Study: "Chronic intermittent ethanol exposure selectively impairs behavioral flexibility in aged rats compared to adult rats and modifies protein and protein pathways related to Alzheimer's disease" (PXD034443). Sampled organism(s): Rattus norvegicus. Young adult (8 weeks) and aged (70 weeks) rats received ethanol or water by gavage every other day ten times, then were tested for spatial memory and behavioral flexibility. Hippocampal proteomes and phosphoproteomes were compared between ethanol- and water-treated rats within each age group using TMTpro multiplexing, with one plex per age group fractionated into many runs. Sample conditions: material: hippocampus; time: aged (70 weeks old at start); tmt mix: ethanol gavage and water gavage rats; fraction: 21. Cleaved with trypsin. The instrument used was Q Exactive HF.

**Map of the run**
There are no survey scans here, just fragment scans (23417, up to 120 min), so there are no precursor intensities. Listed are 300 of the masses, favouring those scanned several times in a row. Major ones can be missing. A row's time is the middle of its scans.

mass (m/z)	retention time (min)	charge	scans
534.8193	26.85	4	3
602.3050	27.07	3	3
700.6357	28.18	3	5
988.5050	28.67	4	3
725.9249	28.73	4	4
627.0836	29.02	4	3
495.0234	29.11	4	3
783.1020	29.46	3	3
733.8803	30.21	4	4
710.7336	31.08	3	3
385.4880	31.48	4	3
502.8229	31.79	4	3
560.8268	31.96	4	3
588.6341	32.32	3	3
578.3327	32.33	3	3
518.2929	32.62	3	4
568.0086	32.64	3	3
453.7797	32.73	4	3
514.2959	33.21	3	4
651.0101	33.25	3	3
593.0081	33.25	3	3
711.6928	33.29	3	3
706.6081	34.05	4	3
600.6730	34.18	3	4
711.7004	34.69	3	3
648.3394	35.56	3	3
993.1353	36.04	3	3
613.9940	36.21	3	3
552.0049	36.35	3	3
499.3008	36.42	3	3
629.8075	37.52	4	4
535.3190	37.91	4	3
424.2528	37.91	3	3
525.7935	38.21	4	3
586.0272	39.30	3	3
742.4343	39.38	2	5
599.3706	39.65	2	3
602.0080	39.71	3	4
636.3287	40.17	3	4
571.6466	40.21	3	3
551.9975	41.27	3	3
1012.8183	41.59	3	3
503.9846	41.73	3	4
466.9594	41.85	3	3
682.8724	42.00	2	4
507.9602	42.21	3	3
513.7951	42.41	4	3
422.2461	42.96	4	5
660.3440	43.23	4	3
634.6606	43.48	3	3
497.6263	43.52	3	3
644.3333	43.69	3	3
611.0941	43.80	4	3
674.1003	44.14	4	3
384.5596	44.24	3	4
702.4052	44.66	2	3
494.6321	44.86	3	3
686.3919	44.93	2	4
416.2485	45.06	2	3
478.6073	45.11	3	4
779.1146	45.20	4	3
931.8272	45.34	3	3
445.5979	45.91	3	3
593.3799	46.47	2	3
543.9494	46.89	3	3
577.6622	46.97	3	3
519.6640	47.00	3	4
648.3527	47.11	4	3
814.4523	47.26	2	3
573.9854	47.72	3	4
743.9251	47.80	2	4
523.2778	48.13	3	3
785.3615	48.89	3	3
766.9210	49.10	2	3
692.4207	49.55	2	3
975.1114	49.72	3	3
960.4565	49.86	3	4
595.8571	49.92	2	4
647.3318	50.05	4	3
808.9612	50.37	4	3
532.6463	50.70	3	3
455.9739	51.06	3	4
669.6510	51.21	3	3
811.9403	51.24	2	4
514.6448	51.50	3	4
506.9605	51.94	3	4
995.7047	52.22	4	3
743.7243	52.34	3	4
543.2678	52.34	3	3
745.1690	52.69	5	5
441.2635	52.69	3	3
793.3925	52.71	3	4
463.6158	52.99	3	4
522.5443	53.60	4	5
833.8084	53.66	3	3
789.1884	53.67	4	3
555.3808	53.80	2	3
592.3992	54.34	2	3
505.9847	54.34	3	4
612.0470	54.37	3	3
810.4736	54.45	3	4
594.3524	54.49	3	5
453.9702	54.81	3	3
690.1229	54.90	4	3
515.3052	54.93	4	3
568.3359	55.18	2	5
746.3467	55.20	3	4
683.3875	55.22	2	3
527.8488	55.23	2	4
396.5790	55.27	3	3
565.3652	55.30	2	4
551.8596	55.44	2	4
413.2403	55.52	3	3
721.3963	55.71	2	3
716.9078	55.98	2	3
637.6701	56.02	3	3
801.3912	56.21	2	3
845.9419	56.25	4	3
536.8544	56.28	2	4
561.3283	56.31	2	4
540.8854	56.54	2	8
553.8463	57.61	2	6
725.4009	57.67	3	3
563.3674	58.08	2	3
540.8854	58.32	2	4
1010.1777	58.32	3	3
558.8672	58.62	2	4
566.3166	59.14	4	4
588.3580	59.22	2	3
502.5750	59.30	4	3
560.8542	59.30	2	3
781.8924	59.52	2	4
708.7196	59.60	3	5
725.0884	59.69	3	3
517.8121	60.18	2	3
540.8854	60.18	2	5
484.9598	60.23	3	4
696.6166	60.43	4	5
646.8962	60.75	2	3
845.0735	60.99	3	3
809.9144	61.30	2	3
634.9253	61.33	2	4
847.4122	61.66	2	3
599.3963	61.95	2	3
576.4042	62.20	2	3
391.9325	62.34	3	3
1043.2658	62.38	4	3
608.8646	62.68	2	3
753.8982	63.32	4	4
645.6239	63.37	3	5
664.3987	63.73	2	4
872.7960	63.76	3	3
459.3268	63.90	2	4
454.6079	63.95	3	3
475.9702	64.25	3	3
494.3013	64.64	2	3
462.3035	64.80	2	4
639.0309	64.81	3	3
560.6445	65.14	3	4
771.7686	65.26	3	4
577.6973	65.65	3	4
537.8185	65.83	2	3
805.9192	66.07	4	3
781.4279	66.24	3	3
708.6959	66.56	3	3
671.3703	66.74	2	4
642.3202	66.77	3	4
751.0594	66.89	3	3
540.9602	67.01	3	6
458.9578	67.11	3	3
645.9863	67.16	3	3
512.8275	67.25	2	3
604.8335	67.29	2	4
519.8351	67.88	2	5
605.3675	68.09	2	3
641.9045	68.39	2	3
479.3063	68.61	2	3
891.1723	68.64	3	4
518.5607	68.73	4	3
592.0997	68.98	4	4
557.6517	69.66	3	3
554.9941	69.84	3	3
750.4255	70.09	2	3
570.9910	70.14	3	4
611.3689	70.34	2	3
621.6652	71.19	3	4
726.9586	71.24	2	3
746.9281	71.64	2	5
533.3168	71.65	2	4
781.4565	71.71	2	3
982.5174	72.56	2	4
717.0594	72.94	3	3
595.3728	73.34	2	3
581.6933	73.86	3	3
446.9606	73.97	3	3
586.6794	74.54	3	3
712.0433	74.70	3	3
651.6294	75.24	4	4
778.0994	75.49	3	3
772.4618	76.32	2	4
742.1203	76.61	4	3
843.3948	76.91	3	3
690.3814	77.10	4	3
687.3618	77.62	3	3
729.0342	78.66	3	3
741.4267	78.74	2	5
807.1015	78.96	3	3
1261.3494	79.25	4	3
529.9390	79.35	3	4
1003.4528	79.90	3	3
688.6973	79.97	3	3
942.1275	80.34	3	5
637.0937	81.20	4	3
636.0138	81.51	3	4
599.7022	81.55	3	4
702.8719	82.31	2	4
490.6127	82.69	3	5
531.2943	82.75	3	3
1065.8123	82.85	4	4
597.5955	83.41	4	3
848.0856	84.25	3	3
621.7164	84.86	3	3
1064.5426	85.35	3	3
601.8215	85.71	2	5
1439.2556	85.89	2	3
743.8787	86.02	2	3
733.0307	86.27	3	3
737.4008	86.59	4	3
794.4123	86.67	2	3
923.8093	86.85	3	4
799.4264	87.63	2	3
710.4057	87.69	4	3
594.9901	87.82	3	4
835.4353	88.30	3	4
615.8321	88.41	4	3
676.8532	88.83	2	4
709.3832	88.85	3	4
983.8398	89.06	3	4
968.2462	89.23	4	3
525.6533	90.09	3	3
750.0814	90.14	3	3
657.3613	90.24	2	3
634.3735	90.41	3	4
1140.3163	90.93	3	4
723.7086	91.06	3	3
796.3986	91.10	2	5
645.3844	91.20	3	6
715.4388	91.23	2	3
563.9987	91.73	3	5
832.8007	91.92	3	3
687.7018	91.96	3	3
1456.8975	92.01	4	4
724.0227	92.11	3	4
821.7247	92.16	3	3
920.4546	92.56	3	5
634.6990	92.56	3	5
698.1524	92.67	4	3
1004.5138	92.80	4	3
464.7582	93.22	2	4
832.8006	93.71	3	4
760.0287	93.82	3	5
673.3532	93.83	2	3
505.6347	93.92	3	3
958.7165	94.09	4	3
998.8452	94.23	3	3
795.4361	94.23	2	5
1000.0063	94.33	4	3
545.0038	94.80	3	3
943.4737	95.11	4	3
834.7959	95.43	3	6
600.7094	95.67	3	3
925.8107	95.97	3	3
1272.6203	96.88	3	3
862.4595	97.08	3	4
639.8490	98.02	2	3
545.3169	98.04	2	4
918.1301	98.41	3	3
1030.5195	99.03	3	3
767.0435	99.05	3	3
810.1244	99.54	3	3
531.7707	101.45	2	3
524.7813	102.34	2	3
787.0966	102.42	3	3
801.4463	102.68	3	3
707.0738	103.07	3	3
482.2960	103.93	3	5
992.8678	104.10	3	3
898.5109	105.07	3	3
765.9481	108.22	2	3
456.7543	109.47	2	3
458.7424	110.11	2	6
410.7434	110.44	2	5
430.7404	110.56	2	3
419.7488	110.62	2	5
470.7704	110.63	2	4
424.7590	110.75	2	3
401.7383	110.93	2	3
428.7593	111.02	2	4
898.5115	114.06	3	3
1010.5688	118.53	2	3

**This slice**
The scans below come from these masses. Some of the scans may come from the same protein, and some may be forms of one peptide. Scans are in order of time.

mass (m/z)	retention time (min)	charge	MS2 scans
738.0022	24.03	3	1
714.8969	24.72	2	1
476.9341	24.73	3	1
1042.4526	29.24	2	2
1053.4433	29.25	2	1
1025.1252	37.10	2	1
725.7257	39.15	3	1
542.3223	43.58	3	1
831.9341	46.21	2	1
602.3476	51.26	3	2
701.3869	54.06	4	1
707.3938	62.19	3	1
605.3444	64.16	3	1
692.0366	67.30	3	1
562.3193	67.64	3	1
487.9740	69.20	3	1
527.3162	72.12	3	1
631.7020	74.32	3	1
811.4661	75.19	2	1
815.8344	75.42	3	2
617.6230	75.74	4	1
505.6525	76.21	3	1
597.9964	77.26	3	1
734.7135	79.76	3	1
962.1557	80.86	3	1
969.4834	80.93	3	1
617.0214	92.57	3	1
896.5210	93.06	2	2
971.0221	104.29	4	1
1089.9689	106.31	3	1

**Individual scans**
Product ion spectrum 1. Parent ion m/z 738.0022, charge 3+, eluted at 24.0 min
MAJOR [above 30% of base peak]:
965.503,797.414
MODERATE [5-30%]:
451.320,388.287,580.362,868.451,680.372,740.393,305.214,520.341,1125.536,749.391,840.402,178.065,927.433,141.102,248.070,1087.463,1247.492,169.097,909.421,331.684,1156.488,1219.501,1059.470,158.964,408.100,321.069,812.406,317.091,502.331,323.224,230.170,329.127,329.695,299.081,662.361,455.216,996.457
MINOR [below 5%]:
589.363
Peaks accounted for:
451.320 y1 +K[+304.2071]
580.362 y2 +E
740.393 y3 +C[+57.0215]
797.414 y4 +G
868.451 y5 +A
965.503 y6 +P
1125.536 y7 +C[+57.0215]
520.341 b2 +K[+304.2071]S
680.372 b3 +C[+57.0215]
840.402 b4 +C[+57.0215]
927.433 b5 +S
1087.463 b6 +C[+57.0215]
1247.492 b7 +C[+57.0215]
502.331 b2-H2O
662.361 b3-H2O
331.684 b3-H2O²⁺
909.421 b5-H2O
455.216 b5-H2O²⁺
812.406 a4
1059.470 a6
1219.501 a7
141.102 PA-CO internal
169.097 PA internal
248.070 SC[+57.0215] internal
321.069 C[+57.0215]C[+57.0215] internal
329.127 C[+57.0215]PA internal
408.100 SC[+57.0215]C[+57.0215] internal
305.214 cleaved tag
Candidates, best first: {"K[+304.2071]SC[+57.0215]C[+57.0215]SC[+57.0215]C[+57.0215]PAGC[+57.0215]EK[+304.2071]": "90%", "[+304.2071]-KSC[+57.0215]C[+57.0215]SC[+57.0215]C[+57.0215]PAGC[+57.0215]EK[+304.2071]": "10%"}
From: Metallothionein-3 (Mt3, P37361)

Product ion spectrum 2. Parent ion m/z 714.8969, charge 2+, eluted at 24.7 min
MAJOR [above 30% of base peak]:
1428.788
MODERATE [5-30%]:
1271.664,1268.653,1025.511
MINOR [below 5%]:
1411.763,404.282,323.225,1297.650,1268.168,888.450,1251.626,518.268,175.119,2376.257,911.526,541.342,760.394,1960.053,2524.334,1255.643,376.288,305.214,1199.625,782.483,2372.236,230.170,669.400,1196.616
Peaks accounted for:
175.119 y1 +R
518.268 y4 +TQN
760.394 y6 +LE
888.450 y7 +Q
1025.511 y8 +H
404.282 b1 +[+304.2071]-V
541.342 b2 +H
669.400 b3 +Q
782.483 b4 +L
911.526 b5 +E
376.288 a1
1428.788 prec
305.214 cleaved tag
Candidates, best first: {"[+304.2071]-VHQLETQNR": "90%"}
From: Alpha-internexin (Ina, P23565)

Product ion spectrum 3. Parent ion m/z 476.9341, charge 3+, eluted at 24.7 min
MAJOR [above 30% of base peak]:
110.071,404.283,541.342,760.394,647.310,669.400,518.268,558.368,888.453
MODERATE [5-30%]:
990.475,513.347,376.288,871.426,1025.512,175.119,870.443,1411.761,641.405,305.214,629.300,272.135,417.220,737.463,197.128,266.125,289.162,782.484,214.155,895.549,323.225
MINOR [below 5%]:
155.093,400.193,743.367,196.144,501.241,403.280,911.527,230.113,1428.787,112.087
Same neutral mass as scan 2, in a different charge state and at about the same time. The peaks in common include scan 2's b3, b4, b5, y1, y4, y6, y7 and y8.
Peaks accounted for:
175.119 y1 +R
289.162 y2 +N
417.220 y3 +Q
518.268 y4 +T
647.310 y5 +E
760.394 y6 +L
888.453 y7 +Q
1025.512 y8 +H
404.283 b1 +[+304.2071]-V
541.342 b2 +H
669.400 b3 +Q
782.484 b4 +L
911.527 b5 +E
272.135 y2-NH3
400.193 y3-NH3
501.241 y4-NH3
629.300 y5-H2O
743.367 y6-NH3
870.443 y7-H2O
871.426 y7-NH3
376.288 a1
513.347 a2
641.405 a3
1428.787 prec
230.113 TQ internal
266.125 HQ internal
110.071 immonium H
112.087 immonium R-NH3
305.214 cleaved tag
Candidates, best first: {"[+304.2071]-VHQLETQNR": "99%"}
From: Alpha-internexin (Ina, P23565)

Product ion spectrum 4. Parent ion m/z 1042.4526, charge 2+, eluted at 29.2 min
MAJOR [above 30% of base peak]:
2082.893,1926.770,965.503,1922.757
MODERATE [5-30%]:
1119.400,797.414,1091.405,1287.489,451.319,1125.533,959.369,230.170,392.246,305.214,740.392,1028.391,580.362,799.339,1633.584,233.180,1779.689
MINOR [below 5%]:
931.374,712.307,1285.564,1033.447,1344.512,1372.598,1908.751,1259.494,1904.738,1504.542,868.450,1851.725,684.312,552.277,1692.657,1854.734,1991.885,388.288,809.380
Compared with scan 1, the neutral mass is about 128.09 Da lighter. Recurring here: scan 1's y1, y2, y3, y4, y5, y6 and y7. Moved by the same mass: scan 1's b2 to 392.246 (b1 here), b3 to 552.277 (b2 here), b4 to 712.307 (b3 here), b5 to 799.339 (b4 here), b6 to 959.369 (b5 here).
Peaks accounted for:
451.319 y1 +K[+304.2071]
580.362 y2 +E
740.392 y3 +C[+57.0215]
797.414 y4 +G
868.450 y5 +A
965.503 y6 +P
1125.533 y7 +C[+57.0215]
1285.564 y8 +C[+57.0215]
1372.598 y9 +S
1692.657 y11 +C[+57.0215]C[+57.0215]
392.246 b1 +[+304.2071]-S
552.277 b2 +C[+57.0215]
712.307 b3 +C[+57.0215]
799.339 b4 +S
959.369 b5 +C[+57.0215]
1119.400 b6 +C[+57.0215]
1287.489 b8 +PA
1344.512 b9 +G
1504.542 b10 +C[+57.0215]
1633.584 b11 +E
684.312 a3
931.374 a5
1091.405 a6
1259.494 a8
1033.447 prec-H2O²⁺
305.214 cleaved tag
Candidates, best first: {"[+304.2071]-SC[+57.0215]C[+57.0215]SC[+57.0215]C[+57.0215]PAGC[+57.0215]EK[+304.2071]": "99%"}
From: Metallothionein-3 (Mt3, P37361)

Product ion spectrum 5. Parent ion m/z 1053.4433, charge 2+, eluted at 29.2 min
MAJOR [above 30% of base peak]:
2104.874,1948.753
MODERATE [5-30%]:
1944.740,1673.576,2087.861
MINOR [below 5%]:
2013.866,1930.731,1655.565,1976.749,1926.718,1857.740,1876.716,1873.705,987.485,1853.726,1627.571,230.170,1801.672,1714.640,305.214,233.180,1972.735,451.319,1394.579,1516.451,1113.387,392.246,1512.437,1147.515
Peaks accounted for:
451.319 y1 +K[+304.2071]
987.485 y6
1147.515 y7 +C[+57.0215]
1394.579 y9 +SC[+57.0215]
1714.640 y11 +C[+57.0215]C[+57.0215]
392.246 b1 +[+304.2071]-S
1655.565 b11
1627.571 a11
305.214 cleaved tag
Candidates, best first: {"[+304.2071]-SC[+57.0215]C[+57.0215]SC[+57.0215]C[+57.0215]PAGC[+57.0215]EK[+304.2071] plus a sodium ion in place of a proton (+21.982 Da), site not determined": "40%"}
From: Metallothionein-3 (Mt3, P37361), if the peptide is right

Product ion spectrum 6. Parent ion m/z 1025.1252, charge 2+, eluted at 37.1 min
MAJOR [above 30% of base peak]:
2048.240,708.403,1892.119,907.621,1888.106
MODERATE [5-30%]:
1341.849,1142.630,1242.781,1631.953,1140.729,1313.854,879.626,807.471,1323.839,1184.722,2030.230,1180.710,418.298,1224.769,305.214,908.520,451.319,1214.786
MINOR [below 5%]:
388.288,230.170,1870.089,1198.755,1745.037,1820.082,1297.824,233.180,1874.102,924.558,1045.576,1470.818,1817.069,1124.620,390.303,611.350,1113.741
Peaks accounted for:
451.319 y1 +K[+304.2071]
611.350 y2 +C[+57.0215]
708.403 y3 +P
807.471 y4 +V
908.520 y5 +T
1045.576 y6 +H
1142.630 y7 +P
1631.953 y9 +GK[+304.2071]
418.298 b1 +[+304.2071]-I
907.621 b3 +GK[+304.2071]
1242.781 b6 +PHT
1341.849 b7 +V
1124.620 y7-H2O
1224.769 b6-H2O
1323.839 b7-H2O
390.303 a1
879.626 a3
1214.786 a6
1313.854 a7
305.214 cleaved tag
Candidates, best first: {"[+304.2071]-IGK[+304.2071]PHTVPC[+57.0215]K[+304.2071]": "99%"}
From: Small ribosomal subunit protein uS5 (Rps2, P27952)

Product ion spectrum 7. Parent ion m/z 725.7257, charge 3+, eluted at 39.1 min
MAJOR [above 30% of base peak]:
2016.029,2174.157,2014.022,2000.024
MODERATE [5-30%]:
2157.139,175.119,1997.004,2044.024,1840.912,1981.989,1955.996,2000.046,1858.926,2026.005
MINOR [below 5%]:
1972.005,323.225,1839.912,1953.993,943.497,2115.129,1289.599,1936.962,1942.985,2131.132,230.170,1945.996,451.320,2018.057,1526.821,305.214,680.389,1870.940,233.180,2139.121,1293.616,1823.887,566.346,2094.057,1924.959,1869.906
Peaks accounted for:
175.119 y1 +R
943.497 y8
305.214 cleaved tag
Candidates, best first: {"[+304.2071]-TNEK[+304.2071]EQLQGLNDR, carrying a sodium ion in place of a proton (+21.982 Da) at an undetermined site": "40%"}
From: Alpha-internexin (Ina, P23565), if the peptide is right

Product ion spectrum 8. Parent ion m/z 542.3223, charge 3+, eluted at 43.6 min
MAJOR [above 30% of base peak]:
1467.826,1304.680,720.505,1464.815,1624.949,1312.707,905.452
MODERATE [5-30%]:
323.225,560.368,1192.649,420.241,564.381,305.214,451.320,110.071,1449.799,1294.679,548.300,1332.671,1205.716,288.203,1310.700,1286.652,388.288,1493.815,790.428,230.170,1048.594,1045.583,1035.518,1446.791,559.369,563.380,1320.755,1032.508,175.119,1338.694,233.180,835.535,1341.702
Peaks accounted for:
451.320 y1 +K[+304.2071]
720.505 y3 +LR
835.535 y4 +D
1205.716 y7 +QLE
420.241 b1 +[+304.2071]-D
548.300 b2 +Q
790.428 b4 +LE
905.452 b5 +D
1624.949 prec
305.214 cleaved tag
Candidates, best first: {"[+304.2071]-DQLEDLRK[+304.2071]": "99%"}
From: Rho-associated protein kinase 1 (Rock1, Q63644)

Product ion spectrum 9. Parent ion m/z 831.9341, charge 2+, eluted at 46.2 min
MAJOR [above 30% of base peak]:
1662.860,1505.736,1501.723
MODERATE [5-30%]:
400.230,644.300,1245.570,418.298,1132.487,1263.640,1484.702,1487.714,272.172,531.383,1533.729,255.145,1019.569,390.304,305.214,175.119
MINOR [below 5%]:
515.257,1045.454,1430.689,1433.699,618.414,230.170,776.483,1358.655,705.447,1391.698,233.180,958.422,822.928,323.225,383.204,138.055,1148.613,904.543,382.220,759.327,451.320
Peaks accounted for:
175.119 y1 +R
272.172 y2 +P
400.230 y3 +Q
515.257 y4 +D
644.300 y5 +E
759.327 y6 +D
958.422 y8 +AQ
1045.454 y9 +S
1132.487 y10 +S
1245.570 y11 +L
418.298 b1 +[+304.2071]-L
531.383 b2 +L
618.414 b3 +S
705.447 b4 +S
776.483 b5 +A
904.543 b6 +Q
1019.569 b7 +D
1148.613 b8 +E
1263.640 b9 +D
1391.698 b10 +Q
255.145 y2-NH3
382.220 y3-H2O
383.204 y3-NH3
390.304 a1
822.928 prec-H2O²⁺
1662.860 prec
305.214 cleaved tag
Candidates, best first: {"[+304.2071]-LLSSAQDEDQPR": "99%"}
From: Dmx-like 2 (Dmxl2, A0A8I5ZMW1)

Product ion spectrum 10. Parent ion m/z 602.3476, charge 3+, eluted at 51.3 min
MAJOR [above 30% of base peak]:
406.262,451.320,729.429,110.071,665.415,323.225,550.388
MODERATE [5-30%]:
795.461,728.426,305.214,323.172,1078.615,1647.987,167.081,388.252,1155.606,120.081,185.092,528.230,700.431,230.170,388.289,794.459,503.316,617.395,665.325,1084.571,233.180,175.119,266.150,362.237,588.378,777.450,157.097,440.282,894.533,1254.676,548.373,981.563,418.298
Peaks accounted for:
451.320 y1 +K[+304.2071]
550.388 y2 +V
665.415 y3 +D
794.459 y4 +E
406.262 b1 +[+304.2071]-T
503.316 b2 +P
728.426 b4 +PQ
700.431 a4
323.172 PPQ internal
528.230 PSVED internal
305.214 cleaved tag
Candidates, best first: {"[+304.2071]-TPPQPSVEDVK[+304.2071]": "99%"}
From: Dmx-like 2 (Dmxl2, A0A8I5ZMW1)

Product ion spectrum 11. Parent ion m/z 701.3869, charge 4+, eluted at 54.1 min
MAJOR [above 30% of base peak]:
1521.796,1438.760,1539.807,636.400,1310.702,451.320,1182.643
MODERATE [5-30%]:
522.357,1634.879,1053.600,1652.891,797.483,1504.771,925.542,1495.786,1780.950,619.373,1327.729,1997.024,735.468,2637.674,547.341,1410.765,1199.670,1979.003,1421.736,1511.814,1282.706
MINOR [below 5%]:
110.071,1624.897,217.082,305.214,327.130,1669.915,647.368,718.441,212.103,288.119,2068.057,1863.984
Peaks accounted for:
451.320 y1 +K[+304.2071]
522.357 y2 +A
636.400 y3 +N
735.468 y4 +V
547.341 b2 +[+304.2071]-LE
797.483 b4 +LH
925.542 b5 +Q
1053.600 b6 +Q
1182.643 b7 +E
1310.702 b8 +Q
1438.760 b9 +Q
1539.807 b10 +T
1652.891 b11 +L
1780.950 b12 +Q
1997.024 b14 +TD
2068.057 b15 +A
619.373 y3-NH3
718.441 y4-NH3
1421.736 b9-NH3
1521.796 b10-H2O
1634.879 b11-H2O
1863.984 b13-H2O
1979.003 b14-H2O
1282.706 a8
1410.765 a9
1511.814 a10
1624.897 a11
217.082 TD internal
288.119 TDA internal
110.071 immonium H
305.214 cleaved tag
Candidates, best first: {"[+304.2071]-LELHQQEQQTLQTDAVNAK[+304.2071]": "99%"}
From: Transmembrane and coiled-coil domain family 3 (Tmcc3, A0ABK0LNJ4)

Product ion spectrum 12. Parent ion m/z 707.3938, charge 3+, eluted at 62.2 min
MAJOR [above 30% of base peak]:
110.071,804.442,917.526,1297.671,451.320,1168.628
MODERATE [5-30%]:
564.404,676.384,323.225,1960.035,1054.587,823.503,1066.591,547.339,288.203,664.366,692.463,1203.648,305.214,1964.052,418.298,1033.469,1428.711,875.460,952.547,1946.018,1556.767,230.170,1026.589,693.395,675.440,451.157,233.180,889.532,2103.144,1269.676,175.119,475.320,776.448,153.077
Peaks accounted for:
451.320 y1 +K[+304.2071]
564.404 y2 +L
692.463 y3 +Q
823.503 y4 +M
952.547 y5 +E
1066.591 y6 +N
1203.648 y7 +H
418.298 b1 +[+304.2071]-L
547.339 b2 +E
676.384 b3 +E
804.442 b4 +Q
917.526 b5 +L
1054.587 b6 +H
1168.628 b7 +N
1297.671 b8 +E
1428.711 b9 +M
1556.767 b10 +Q
675.440 y3-NH3
776.448 a4
889.532 a5
1026.589 a6
1269.676 a8
110.071 immonium H
305.214 cleaved tag
Candidates, best first: {"[+304.2071]-LEEQLHNEMQLK[+304.2071]": "99%"}
From: Rho-associated protein kinase 1 (Rock1, Q63644)

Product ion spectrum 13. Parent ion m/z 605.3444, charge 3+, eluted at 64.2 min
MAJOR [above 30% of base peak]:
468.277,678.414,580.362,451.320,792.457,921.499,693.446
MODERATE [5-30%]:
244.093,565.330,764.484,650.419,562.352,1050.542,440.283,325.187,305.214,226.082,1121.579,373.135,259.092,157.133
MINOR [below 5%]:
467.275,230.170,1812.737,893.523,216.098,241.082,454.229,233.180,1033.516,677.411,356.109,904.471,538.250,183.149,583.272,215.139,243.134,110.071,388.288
Peaks accounted for:
451.320 y1 +K[+304.2071]
580.362 y2 +E
693.446 y3 +L
764.484 y4 +A
893.523 y5 +E
468.277 b1 +[+304.2071]-Y
565.330 b2 +P
678.414 b3 +I
792.457 b4 +N
921.499 b5 +E
1050.542 b6 +E
1121.579 b7 +A
562.352 y2-H2O
904.471 b5-NH3
1033.516 b6-NH3
440.283 a1
650.419 a3
215.139 LE-CO internal
216.098 NE-CO internal
226.082 NE-H2O internal
241.082 EE-H2O internal
243.134 LE internal
244.093 NE internal
259.092 EE internal
325.187 PIN internal
373.135 NEE internal
454.229 PINE internal
583.272 PINEE internal
305.214 cleaved tag
Candidates, best first: {"[+304.2071]-YPINEEALEK[+304.2071]": "99%"}
From: 1-phosphatidylinositol 4,5-bisphosphate phosphodiesterase gamma-1 (Plcg1, P10686)

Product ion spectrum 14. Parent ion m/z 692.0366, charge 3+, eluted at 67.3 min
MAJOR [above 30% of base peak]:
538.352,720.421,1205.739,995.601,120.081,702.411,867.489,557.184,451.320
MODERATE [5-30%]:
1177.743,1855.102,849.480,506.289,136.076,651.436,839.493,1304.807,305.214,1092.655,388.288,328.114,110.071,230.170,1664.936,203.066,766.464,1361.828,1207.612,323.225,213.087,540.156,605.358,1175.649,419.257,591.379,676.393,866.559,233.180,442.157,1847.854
Peaks accounted for:
451.320 y1 +K[+304.2071]
538.352 y2 +S
651.436 y3 +I
766.464 y4 +D
1207.612 y8
419.257 b1 +[+304.2071]-N
506.289 b2 +S
720.421 b4 +LT
867.489 b5 +F
702.411 b4-H2O
849.480 b5-H2O
591.379 a3
839.493 a5
213.087 PD internal
328.114 PDD internal
442.157 PDDN internal
557.184 PDDND internal
120.081 immonium F
305.214 cleaved tag
Candidates, best first: {"[+304.2071]-NSLTFPDDNDISK[+304.2071]": "99%"}
From: Rho-associated protein kinase 1 (Rock1, Q63644)

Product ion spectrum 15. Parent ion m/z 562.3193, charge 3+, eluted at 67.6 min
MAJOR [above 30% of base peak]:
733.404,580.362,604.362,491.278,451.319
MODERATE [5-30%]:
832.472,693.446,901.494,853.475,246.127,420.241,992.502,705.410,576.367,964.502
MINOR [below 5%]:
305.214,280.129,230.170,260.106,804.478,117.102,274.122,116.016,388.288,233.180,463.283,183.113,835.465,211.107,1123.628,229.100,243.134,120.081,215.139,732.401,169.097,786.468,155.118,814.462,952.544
Peaks accounted for:
451.319 y1 +K[+304.2071]
580.362 y2 +E
693.446 y3 +L
853.475 y4 +C[+57.0215]
952.544 y5 +V
420.241 b1 +[+304.2071]-D
491.278 b2 +A
604.362 b3 +I
733.404 b4 +E
832.472 b5 +V
992.502 b6 +C[+57.0215]
835.465 y4-H2O
814.462 b5-H2O
463.283 a2
576.367 a3
705.410 a4
804.478 a5
964.502 a6
215.139 IE-CO internal
243.134 IE internal
246.127 C[+57.0215]L-CO internal
260.106 VC[+57.0215] internal
274.122 C[+57.0215]L internal
305.214 cleaved tag
Candidates, best first: {"[+304.2071]-DAIEVC[+57.0215]LEK[+304.2071]": "99%"}
From: Dmx-like 2 (Dmxl2, A0A8I5ZMW1)

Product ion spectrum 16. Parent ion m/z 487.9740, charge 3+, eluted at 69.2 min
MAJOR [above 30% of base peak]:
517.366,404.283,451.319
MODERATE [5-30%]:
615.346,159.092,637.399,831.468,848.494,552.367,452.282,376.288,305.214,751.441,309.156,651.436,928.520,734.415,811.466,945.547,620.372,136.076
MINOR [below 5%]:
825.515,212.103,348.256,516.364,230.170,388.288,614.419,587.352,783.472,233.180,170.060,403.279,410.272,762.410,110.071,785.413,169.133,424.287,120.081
Peaks accounted for:
451.319 y1 +K[+304.2071]
637.399 y2 +W
751.441 y3 +N
848.494 y4 +P
945.547 y5 +P
404.283 b1 +[+304.2071]-V
517.366 b2 +L
614.419 b3 +P
825.515 b5 +PN
620.372 y2-NH3
734.415 y3-NH3
831.468 y4-NH3
928.520 y5-NH3
376.288 a1
212.103 PN internal
309.156 PPN internal
159.092 immonium W
305.214 cleaved tag
Candidates, best first: {"[+304.2071]-VLPPNWK[+304.2071]": "99%"}
From: Small ribosomal subunit protein uS15 (Rps13, P62278)

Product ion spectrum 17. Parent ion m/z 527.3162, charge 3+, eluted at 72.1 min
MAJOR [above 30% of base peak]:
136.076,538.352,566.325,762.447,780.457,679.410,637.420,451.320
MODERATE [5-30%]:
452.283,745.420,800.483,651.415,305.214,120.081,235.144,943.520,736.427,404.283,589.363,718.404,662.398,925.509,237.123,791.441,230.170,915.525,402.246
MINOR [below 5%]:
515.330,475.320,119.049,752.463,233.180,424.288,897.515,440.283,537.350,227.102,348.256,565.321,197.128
Peaks accounted for:
451.320 y1 +K[+304.2071]
538.352 y2 +S
637.420 y3 +V
800.483 y4 +Y
452.283 b1 +[+304.2071]-F
566.325 b2 +N
679.410 b3 +L
780.457 b4 +T
943.520 b5 +Y
762.447 b4-H2O
925.509 b5-H2O
424.288 a1
651.415 a3
752.463 a4
915.525 a5
120.081 immonium F
136.076 immonium Y
305.214 cleaved tag
Candidates, best first: {"[+304.2071]-FNLTYVSK[+304.2071]": "99%"}
From: threonine--tRNA ligase (Tars3, A0A8I6AAW1)
Probably co-isolated: [+304.2071]-VANEAEFILNR (3+), giving y3 402.246, b2 475.320, y4 515.330, b3 589.363, y5 662.398, b4 718.404, y6 791.441

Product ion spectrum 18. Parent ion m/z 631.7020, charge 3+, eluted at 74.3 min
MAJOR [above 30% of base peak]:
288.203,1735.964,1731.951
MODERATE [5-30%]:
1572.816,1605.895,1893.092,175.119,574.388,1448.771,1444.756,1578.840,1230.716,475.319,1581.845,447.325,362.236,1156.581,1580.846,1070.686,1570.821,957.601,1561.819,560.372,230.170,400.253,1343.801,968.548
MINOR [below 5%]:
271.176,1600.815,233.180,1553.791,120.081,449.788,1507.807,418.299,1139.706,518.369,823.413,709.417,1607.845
Peaks accounted for:
175.119 y1 +R
288.203 y2 +I
823.413 y6
1156.581 y9 +GYI
957.601 b3 +[+304.2071]-K[+304.2071]GY
1070.686 b4 +I
1230.716 b5 +C[+57.0215]
1343.801 b6 +I
1605.895 b8 +FD
271.176 y2-NH3
1893.092 prec
120.081 immonium F
Candidates, best first: {"[+304.2071]-K[+304.2071]GYIC[+57.0215]IFDIR": "99%"}
From: Dmx-like 2 (Dmxl2, A0A8I5ZMW1)

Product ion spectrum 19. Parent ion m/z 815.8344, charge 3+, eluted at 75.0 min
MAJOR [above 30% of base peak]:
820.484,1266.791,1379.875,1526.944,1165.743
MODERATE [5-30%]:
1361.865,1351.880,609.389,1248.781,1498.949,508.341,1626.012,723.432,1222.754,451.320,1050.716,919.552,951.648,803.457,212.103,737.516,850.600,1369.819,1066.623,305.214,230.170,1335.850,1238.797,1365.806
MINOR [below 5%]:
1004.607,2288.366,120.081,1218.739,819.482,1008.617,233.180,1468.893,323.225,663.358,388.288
Peaks accounted for:
451.320 y1 +K[+304.2071]
508.341 y2 +G
609.389 y3 +T
723.432 y4 +N
820.484 y5 +P
919.552 y6 +V
1066.623 y7 +F
737.516 b1 +[+304.2071]-K[+304.2071]
850.600 b2 +L
951.648 b3 +T
1050.716 b4 +V
1165.743 b5 +D
1266.791 b6 +T
1379.875 b7 +I
1526.944 b8 +F
1626.012 b9 +V
803.457 y5-NH3
1248.781 b6-H2O
1361.865 b7-H2O
1238.797 a6
1351.880 a7
1498.949 a8
212.103 PN internal
120.081 immonium F
305.214 cleaved tag
Candidates, best first: {"[+304.2071]-K[+304.2071]LTVDTIFVPNTGK[+304.2071]": "99%"}
From: Non-selective voltage-gated ion channel VDAC3 (Vdac3, Q9R1Z0)

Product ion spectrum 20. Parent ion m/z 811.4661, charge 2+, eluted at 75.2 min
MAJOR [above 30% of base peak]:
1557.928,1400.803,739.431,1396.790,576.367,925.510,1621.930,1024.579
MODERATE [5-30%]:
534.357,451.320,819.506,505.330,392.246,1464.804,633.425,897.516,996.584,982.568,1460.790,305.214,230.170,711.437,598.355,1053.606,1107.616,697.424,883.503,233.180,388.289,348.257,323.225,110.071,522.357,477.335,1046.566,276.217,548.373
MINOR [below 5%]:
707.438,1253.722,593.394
Peaks accounted for:
451.320 y1 +K[+304.2071]
598.355 y2 +M[+15.9949]
697.424 y3 +V
883.503 y4 +W
1046.566 y5 +Y
392.246 b1 +[+304.2071]-S
505.330 b2 +L
576.367 b3 +A
739.431 b4 +Y
925.510 b5 +W
1024.579 b6 +V
534.357 y2-CH4SO
633.425 y3-CH4SO
819.506 y4-CH4SO
982.568 y5-CH4SO
1053.606 y6-CH4SO
1107.616 b7-CH4SO
477.335 a2
548.373 a3
711.437 a4
897.516 a5
996.584 a6
1621.930 prec
305.214 cleaved tag
Candidates, best first: {"[+304.2071]-SLAYWVM[+15.9949]K[+304.2071]": "99%"}
From: Dmx-like 2 (Dmxl2, A0A8I5ZMW1)

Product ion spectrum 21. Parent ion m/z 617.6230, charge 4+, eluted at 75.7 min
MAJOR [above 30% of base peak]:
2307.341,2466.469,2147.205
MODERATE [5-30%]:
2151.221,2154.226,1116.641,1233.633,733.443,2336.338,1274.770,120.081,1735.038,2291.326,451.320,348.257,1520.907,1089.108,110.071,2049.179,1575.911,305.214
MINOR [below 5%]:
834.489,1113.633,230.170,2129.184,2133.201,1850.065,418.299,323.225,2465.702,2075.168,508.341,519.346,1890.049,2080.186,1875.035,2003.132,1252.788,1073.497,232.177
Peaks accounted for: none made
Candidates, best first: unassigned

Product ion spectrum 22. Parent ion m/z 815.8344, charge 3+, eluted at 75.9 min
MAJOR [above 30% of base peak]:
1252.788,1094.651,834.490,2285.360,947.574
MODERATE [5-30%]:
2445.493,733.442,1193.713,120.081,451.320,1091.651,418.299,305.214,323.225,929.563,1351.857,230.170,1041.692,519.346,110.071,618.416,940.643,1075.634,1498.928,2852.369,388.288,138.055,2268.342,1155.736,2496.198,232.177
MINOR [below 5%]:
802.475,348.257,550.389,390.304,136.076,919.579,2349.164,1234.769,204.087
Peaks accounted for:
451.320 y1 +K[+304.2071]
940.643 y3 +GK[+304.2071]
1041.692 y4 +T
1155.736 y5 +N
1252.788 y6 +P
1351.857 y7 +V
1498.928 y8 +F
418.299 b1 +[+304.2071]-L
519.346 b2 +T
618.416 b3 +V
733.442 b4 +D
834.490 b5 +T
947.574 b6 +I
1094.651 b7 +F
1193.713 b8 +V
1234.769 y6-H2O
929.563 b6-H2O
390.304 a1
919.579 a6
2445.493 prec
802.475 PNTGK[+304.2071] internal
120.081 immonium F
305.214 cleaved tag
Candidates, best first: {"[+304.2071]-LTVDTIFVPNTGK[+304.2071]K[+304.2071]": "99%"}
From: Non-selective voltage-gated ion channel VDAC3 (Vdac3, Q9R1Z0)

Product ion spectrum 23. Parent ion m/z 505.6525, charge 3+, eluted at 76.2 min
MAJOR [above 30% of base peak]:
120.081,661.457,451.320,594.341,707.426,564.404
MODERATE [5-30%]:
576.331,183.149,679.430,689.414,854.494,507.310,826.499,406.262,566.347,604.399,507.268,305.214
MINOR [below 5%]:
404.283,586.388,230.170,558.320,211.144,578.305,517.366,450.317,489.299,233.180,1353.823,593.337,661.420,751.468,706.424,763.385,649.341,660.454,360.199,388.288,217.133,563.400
Peaks accounted for:
451.320 y1 +K[+304.2071]
564.404 y2 +I
661.457 y3 +P
406.262 b1 +[+304.2071]-T
507.310 b2 +T
594.341 b3 +S
707.426 b4 +L
854.494 b5 +F
489.299 b2-H2O
576.331 b3-H2O
689.414 b4-H2O
566.347 a3
679.430 a4
826.499 a5
183.149 PI-CO internal
211.144 PI internal
120.081 immonium F
305.214 cleaved tag
Candidates, best first: {"[+304.2071]-TTSLFPIK[+304.2071]": "99%"}
From: Sorting nexin-1 (Snx1, Q99N27)

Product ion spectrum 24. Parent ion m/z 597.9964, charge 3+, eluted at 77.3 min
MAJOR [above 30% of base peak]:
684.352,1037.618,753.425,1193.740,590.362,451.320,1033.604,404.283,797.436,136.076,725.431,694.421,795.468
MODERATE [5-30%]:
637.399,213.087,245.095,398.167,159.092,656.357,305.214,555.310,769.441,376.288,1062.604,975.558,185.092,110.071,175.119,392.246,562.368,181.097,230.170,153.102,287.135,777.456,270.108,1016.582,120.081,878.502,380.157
Peaks accounted for:
451.320 y1 +K[+304.2071]
637.399 y2 +W
694.421 y3 +G
795.468 y4 +T
404.283 b1 +[+304.2071]-V
590.362 b2 +W
753.425 b3 +Y
777.456 y4-H2O
878.502 y5-CH4SO
975.558 y6-CH4SO
376.288 a1
562.368 a2
725.431 a3
245.095 PM[+15.9949] internal
136.076 immonium Y
159.092 immonium W
305.214 cleaved tag
Candidates, best first: {"[+304.2071]-VWYPM[+15.9949]TGWK[+304.2071]": "99%"}
From: Dmx-like 2 (Dmxl2, A0A8I5ZMW1)

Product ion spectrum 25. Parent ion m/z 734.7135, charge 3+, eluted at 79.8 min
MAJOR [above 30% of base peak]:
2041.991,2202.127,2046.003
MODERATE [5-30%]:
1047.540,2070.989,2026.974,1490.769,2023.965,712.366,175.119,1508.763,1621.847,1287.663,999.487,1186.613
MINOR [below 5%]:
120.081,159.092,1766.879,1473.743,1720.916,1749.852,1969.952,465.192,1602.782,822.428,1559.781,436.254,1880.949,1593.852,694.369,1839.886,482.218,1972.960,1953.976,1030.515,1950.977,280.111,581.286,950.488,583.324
Peaks accounted for:
175.119 y1 +R
482.218 y3 +C[+57.0215]F
581.286 y4 +V
694.369 y5 +L
822.428 y6 +Q
950.488 y7 +Q
1047.540 y8 +P
1490.769 y11 +WTR
1766.879 y13 +FE
436.254 b1 +[+304.2071]-M
583.324 b2 +F
712.366 b3 +E
999.487 b5 +WT
1508.763 b9
1621.847 b10 +L
1720.916 b11 +V
1880.949 b12 +C[+57.0215]
465.192 y3-NH3
1030.515 y8-NH3
1186.613 y9-NH3
1287.663 y10-NH3
1473.743 y11-NH3
1602.782 y12-NH3
1749.852 y13-NH3
1593.852 a10
2202.127 prec
120.081 immonium F
159.092 immonium W
Candidates, best first: {"[+304.2071]-MFEWTRPQQLVC[+57.0215]FR": "99%"}
From: Dmx-like 2 (Dmxl2, A0A8I5ZMW1)

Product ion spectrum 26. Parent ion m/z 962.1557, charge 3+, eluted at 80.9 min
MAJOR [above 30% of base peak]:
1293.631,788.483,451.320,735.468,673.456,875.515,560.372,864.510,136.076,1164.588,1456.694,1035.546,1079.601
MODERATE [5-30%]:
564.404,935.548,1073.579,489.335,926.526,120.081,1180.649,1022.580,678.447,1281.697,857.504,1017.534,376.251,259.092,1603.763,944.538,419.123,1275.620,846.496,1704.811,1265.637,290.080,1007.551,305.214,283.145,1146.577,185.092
Peaks accounted for:
451.320 y1 +K[+304.2071]
564.404 y2 +I
678.447 y3 +N
735.468 y4 +G
864.510 y5 +E
935.548 y6 +A
1022.580 y7 +S
1079.601 y8 +G
1180.649 y9 +T
1281.697 y10 +T
376.251 b1 +[+304.2071]-A
489.335 b2 +L
560.372 b3 +A
673.456 b4 +L
788.483 b5 +D
875.515 b6 +S
1035.546 b7 +C[+57.0215]
1164.588 b8 +E
1293.631 b9 +E
1456.694 b10 +Y
1603.763 b11 +F
1704.811 b12 +T
846.496 y5-H2O
857.504 b6-H2O
1017.534 b7-H2O
1146.577 b8-H2O
1275.620 b9-H2O
1007.551 a7
1265.637 a9
259.092 EE internal
290.080 C[+57.0215]E internal
419.123 C[+57.0215]EE internal
120.081 immonium F
136.076 immonium Y
305.214 cleaved tag
Candidates, best first: {"[+304.2071]-ALALDSC[+57.0215]EEYFTTGSAEGNIK[+304.2071]": "99%"}
From: Dmx-like 2 (Dmxl2, A0A8I5ZMW1)

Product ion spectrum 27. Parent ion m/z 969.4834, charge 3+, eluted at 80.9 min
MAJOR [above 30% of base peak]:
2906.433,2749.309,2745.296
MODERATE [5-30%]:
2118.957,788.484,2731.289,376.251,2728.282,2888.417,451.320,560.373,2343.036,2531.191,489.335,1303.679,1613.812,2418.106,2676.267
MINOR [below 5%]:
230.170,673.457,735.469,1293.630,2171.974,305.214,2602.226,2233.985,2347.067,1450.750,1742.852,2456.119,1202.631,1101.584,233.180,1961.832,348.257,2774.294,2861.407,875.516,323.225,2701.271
Peaks accounted for: none made
Candidates, best first: no peptide assigned

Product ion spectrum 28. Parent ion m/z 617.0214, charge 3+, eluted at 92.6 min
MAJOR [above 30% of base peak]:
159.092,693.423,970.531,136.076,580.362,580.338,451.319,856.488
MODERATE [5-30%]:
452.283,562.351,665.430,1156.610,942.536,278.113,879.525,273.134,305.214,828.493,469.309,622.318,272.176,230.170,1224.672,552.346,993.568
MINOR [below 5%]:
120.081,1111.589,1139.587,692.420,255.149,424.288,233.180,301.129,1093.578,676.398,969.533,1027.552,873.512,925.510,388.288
Peaks accounted for:
451.319 y1 +K[+304.2071]
580.362 y2 +E
879.525 y4 +WL
993.568 y5 +N
452.283 b1 +[+304.2071]-F
580.338 b2 +Q
693.423 b3 +L
856.488 b4 +Y
970.531 b5 +N
1156.610 b6 +W
562.351 y2-H2O
676.398 b3-NH3
1139.587 b6-NH3
424.288 a1
552.346 a2
665.430 a3
828.493 a4
942.536 a5
273.134 NW-CO internal
278.113 YN internal
301.129 NW internal
120.081 immonium F
136.076 immonium Y
159.092 immonium W
305.214 cleaved tag
Candidates, best first: {"[+304.2071]-FQLYNWLEK[+304.2071]": "99%"}
From: Dmx-like 2 (Dmxl2, A0A8I5ZMW1)

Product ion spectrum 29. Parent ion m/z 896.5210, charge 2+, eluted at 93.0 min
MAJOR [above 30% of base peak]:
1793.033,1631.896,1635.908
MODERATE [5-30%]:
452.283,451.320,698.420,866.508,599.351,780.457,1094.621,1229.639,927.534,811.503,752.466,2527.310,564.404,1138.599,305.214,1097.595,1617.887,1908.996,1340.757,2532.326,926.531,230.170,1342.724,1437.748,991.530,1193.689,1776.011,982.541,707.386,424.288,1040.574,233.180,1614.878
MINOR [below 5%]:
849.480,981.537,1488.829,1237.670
Peaks accounted for:
451.320 y1 +K[+304.2071]
564.404 y2 +L
752.466 y4 +GM
866.508 y5 +N
981.537 y6 +D
1094.621 y7 +L
1193.689 y8 +V
1340.757 y9 +F
452.283 b1 +[+304.2071]-F
599.351 b2 +F
698.420 b3 +V
811.503 b4 +L
926.531 b5 +D
1040.574 b6 +N
1097.595 b7 +G
849.480 y5-NH3
424.288 a1
305.214 cleaved tag
982.541 y6 13C
Candidates, best first: {"[+304.2071]-FFVLDNGMLK[+304.2071]": "99%"}
From: Oxysterol-binding protein (Osbpl6, A6HMH4)

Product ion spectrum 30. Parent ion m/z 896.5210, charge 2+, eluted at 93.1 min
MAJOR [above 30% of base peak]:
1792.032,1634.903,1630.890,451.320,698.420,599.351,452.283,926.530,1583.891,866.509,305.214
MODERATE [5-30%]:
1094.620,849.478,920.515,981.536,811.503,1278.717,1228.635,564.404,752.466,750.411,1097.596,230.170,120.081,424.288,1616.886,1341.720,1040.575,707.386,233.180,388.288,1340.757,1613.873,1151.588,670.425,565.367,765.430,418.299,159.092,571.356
The same precursor as scan 29 and at about the same time. Recurring here: that scan's b7, y1, y2, y4, y5, y6, y7 and y9.
Peaks accounted for:
451.320 y1 +K[+304.2071]
564.404 y2 +L
752.466 y4 +GM
866.509 y5 +N
981.536 y6 +D
1094.620 y7 +L
1340.757 y9 +FV
452.283 b1 +[+304.2071]-F
599.351 b2 +F
698.420 b3 +V
811.503 b4 +L
926.530 b5 +D
1040.575 b6 +N
1097.596 b7 +G
1228.635 b8 +M
1341.720 b9 +L
849.478 y5-NH3
424.288 a1
571.356 a2
670.425 a3
1792.032 prec
120.081 immonium F
305.214 cleaved tag
Candidates, best first: {"[+304.2071]-FFVLDNGMLK[+304.2071]": "99%"}
From: Oxysterol-binding protein (Osbpl6, A6HMH4)

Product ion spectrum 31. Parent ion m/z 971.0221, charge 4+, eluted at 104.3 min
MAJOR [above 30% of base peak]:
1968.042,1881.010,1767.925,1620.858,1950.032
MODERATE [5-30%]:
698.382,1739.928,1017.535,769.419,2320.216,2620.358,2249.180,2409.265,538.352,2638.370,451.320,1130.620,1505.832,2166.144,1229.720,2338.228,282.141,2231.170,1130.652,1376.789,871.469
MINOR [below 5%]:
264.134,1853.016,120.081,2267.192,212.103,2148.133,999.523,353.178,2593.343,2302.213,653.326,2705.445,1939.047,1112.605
Peaks accounted for:
451.320 y1 +K[+304.2071]
538.352 y2 +S
698.382 y3 +C[+57.0215]
769.419 y4 +A
1017.535 y6 +FT
1130.620 y7 +L
1130.652 b4
1229.720 b5 +V
1376.789 b6 +F
1505.832 b7 +E
1620.858 b8 +D
1767.925 b9 +F
1881.010 b10 +I
1968.042 b11 +S
2166.144 b13 +PT
2267.192 b14 +T
2338.228 b15 +A
2409.265 b16 +A
2638.370 b18 +QT
999.523 y6-H2O
1112.605 y7-H2O
1950.032 b11-H2O
2148.133 b13-H2O
2249.180 b14-H2O
2320.216 b15-H2O
2620.358 b18-H2O
1739.928 a9
1853.016 a10
120.081 immonium F
Candidates, best first: {"[+304.2071]-MK[+304.2071]FDVFEDFISPTTAAQTLLFTAC[+57.0215]SK[+304.2071]": "99%"}
From: Importin 7 (Predicted), isoform CRA_c (Ipo7, A6I801)

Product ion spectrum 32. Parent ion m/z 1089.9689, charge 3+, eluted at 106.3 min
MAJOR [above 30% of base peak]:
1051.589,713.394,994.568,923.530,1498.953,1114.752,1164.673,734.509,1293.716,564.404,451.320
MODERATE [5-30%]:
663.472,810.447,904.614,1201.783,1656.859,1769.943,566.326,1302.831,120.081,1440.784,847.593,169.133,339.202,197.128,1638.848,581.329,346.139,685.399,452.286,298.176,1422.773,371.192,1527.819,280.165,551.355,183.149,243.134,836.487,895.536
Peaks accounted for:
451.320 y1 +K[+304.2071]
564.404 y2 +I
663.472 y3 +V
734.509 y4 +A
847.593 y5 +I
904.614 y6 +G
1114.752 y8 +PL
1201.783 y9 +S
1302.831 y10 +T
1498.953 y12 +PV
566.326 b2 +[+304.2071]-NF
713.394 b3 +F
810.447 b4 +P
923.530 b5 +I
994.568 b6 +A
1051.589 b7 +G
1164.673 b8 +L
1293.716 b9 +E
1440.784 b10 +F
1527.819 b11 +S
1656.859 b12 +E
1769.943 b13 +L
1422.773 b10-H2O
1638.848 b12-H2O
685.399 a3
895.536 a5
169.133 PV-CO internal
197.128 PV internal
243.134 LE internal
280.165 PVT-H2O internal
298.176 PVT internal
339.202 PIAG internal
371.192 AGLE internal
452.286 PIAGL internal
551.355 PLGIAV internal
581.329 PIAGLE internal
120.081 immonium F
Candidates, best first: {"[+304.2071]-NFFPIAGLEFSELPVTSPLGIAVIK[+304.2071]": "99%"}
From: Dmx-like 2 (Dmxl2, A0A8I5ZMW1)

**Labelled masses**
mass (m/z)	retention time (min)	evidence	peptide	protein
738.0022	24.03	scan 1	K[+304.2071]SC[+57.0215]C[+57.0215]SC[+57.0215]C[+57.0215]PAGC[+57.0215]EK[+304.2071] (site uncertain)	Mt3
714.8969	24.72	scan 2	[+304.2071]-VHQLETQNR	Ina
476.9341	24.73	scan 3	[+304.2071]-VHQLETQNR	Ina
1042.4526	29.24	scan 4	[+304.2071]-SC[+57.0215]C[+57.0215]SC[+57.0215]C[+57.0215]PAGC[+57.0215]EK[+304.2071]	Mt3
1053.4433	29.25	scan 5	[+304.2071]-SC[+57.0215]C[+57.0215]SC[+57.0215]C[+57.0215]PAGC[+57.0215]EK[+304.2071] with a sodium ion in place of a proton (+21.982 Da) (unlocalised) (only a guess)	Mt3, if the peptide is right
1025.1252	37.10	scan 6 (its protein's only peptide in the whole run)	[+304.2071]-IGK[+304.2071]PHTVPC[+57.0215]K[+304.2071]	Rps2 (rests on one peptide)
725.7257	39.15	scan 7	[+304.2071]-TNEK[+304.2071]EQLQGLNDR and a sodium ion in place of a proton (+21.982 Da), position not fixed by the fragments (only a guess)	Ina, if the peptide is right
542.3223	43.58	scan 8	[+304.2071]-DQLEDLRK[+304.2071]	Rock1
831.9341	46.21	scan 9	[+304.2071]-LLSSAQDEDQPR	Dmxl2
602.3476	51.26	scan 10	[+304.2071]-TPPQPSVEDVK[+304.2071]	Dmxl2
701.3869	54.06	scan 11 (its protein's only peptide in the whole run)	[+304.2071]-LELHQQEQQTLQTDAVNAK[+304.2071]	Tmcc3 (rests on one peptide)
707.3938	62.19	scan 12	[+304.2071]-LEEQLHNEMQLK[+304.2071]	Rock1
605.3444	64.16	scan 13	[+304.2071]-YPINEEALEK[+304.2071]	Plcg1
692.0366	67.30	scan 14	[+304.2071]-NSLTFPDDNDISK[+304.2071]	Rock1
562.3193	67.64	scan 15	[+304.2071]-DAIEVC[+57.0215]LEK[+304.2071]	Dmxl2
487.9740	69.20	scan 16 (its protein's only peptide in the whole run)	[+304.2071]-VLPPNWK[+304.2071]	Rps13 (rests on one peptide)
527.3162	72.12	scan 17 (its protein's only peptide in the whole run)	[+304.2071]-FNLTYVSK[+304.2071]	Tars3 (rests on one peptide)
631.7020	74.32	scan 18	[+304.2071]-K[+304.2071]GYIC[+57.0215]IFDIR	Dmxl2
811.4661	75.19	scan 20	[+304.2071]-SLAYWVM[+15.9949]K[+304.2071]	Dmxl2
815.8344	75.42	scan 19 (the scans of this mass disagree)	[+304.2071]-K[+304.2071]LTVDTIFVPNTGK[+304.2071]	Vdac3
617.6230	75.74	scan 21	unknown	-
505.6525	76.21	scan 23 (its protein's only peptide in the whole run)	[+304.2071]-TTSLFPIK[+304.2071]	Snx1 (rests on one peptide)
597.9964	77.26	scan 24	[+304.2071]-VWYPM[+15.9949]TGWK[+304.2071]	Dmxl2
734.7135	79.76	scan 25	[+304.2071]-MFEWTRPQQLVC[+57.0215]FR	Dmxl2
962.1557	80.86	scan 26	[+304.2071]-ALALDSC[+57.0215]EEYFTTGSAEGNIK[+304.2071]	Dmxl2
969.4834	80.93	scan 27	unknown	-
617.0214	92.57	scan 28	[+304.2071]-FQLYNWLEK[+304.2071]	Dmxl2
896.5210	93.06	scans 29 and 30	[+304.2071]-FFVLDNGMLK[+304.2071]	Osbpl6
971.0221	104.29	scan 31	[+304.2071]-MK[+304.2071]FDVFEDFISPTTAAQTLLFTAC[+57.0215]SK[+304.2071]	Ipo7
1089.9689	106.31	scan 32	[+304.2071]-NFFPIAGLEFSELPVTSPLGIAVIK[+304.2071]	Dmxl2

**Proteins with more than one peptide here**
- Scans 1 and 4: 2 peptides of Metallothionein-3 (Mt3, P37361). These scans cover residues 32-44 of its 66 residues. Scan 5 may belong here too.
- Scans 8, 12 and 14: 3 peptides of Rho-associated protein kinase 1 (Rock1, Q63644). These scans cover residues 295-307, 435-446 and 521-528 of its 1369 residues.
- Scans 9, 10, 15, 18, 20, 24, 25, 26, 28 and 32: 10 peptides of Dmx-like 2 (Dmxl2, A0A8I5ZMW1). These scans cover residues 196-204, 1737-1745, 1800-1807, 2068-2076, 2239-2249, 2326-2337, 2523-2547, 2788-2801, 2920-2929 and 2946-2966 of its 3035 residues.
- Scans 19 and 22: 2 peptides of Non-selective voltage-gated ion channel VDAC3 (Vdac3, Q9R1Z0). These scans cover residues 96-110 of its 283 residues.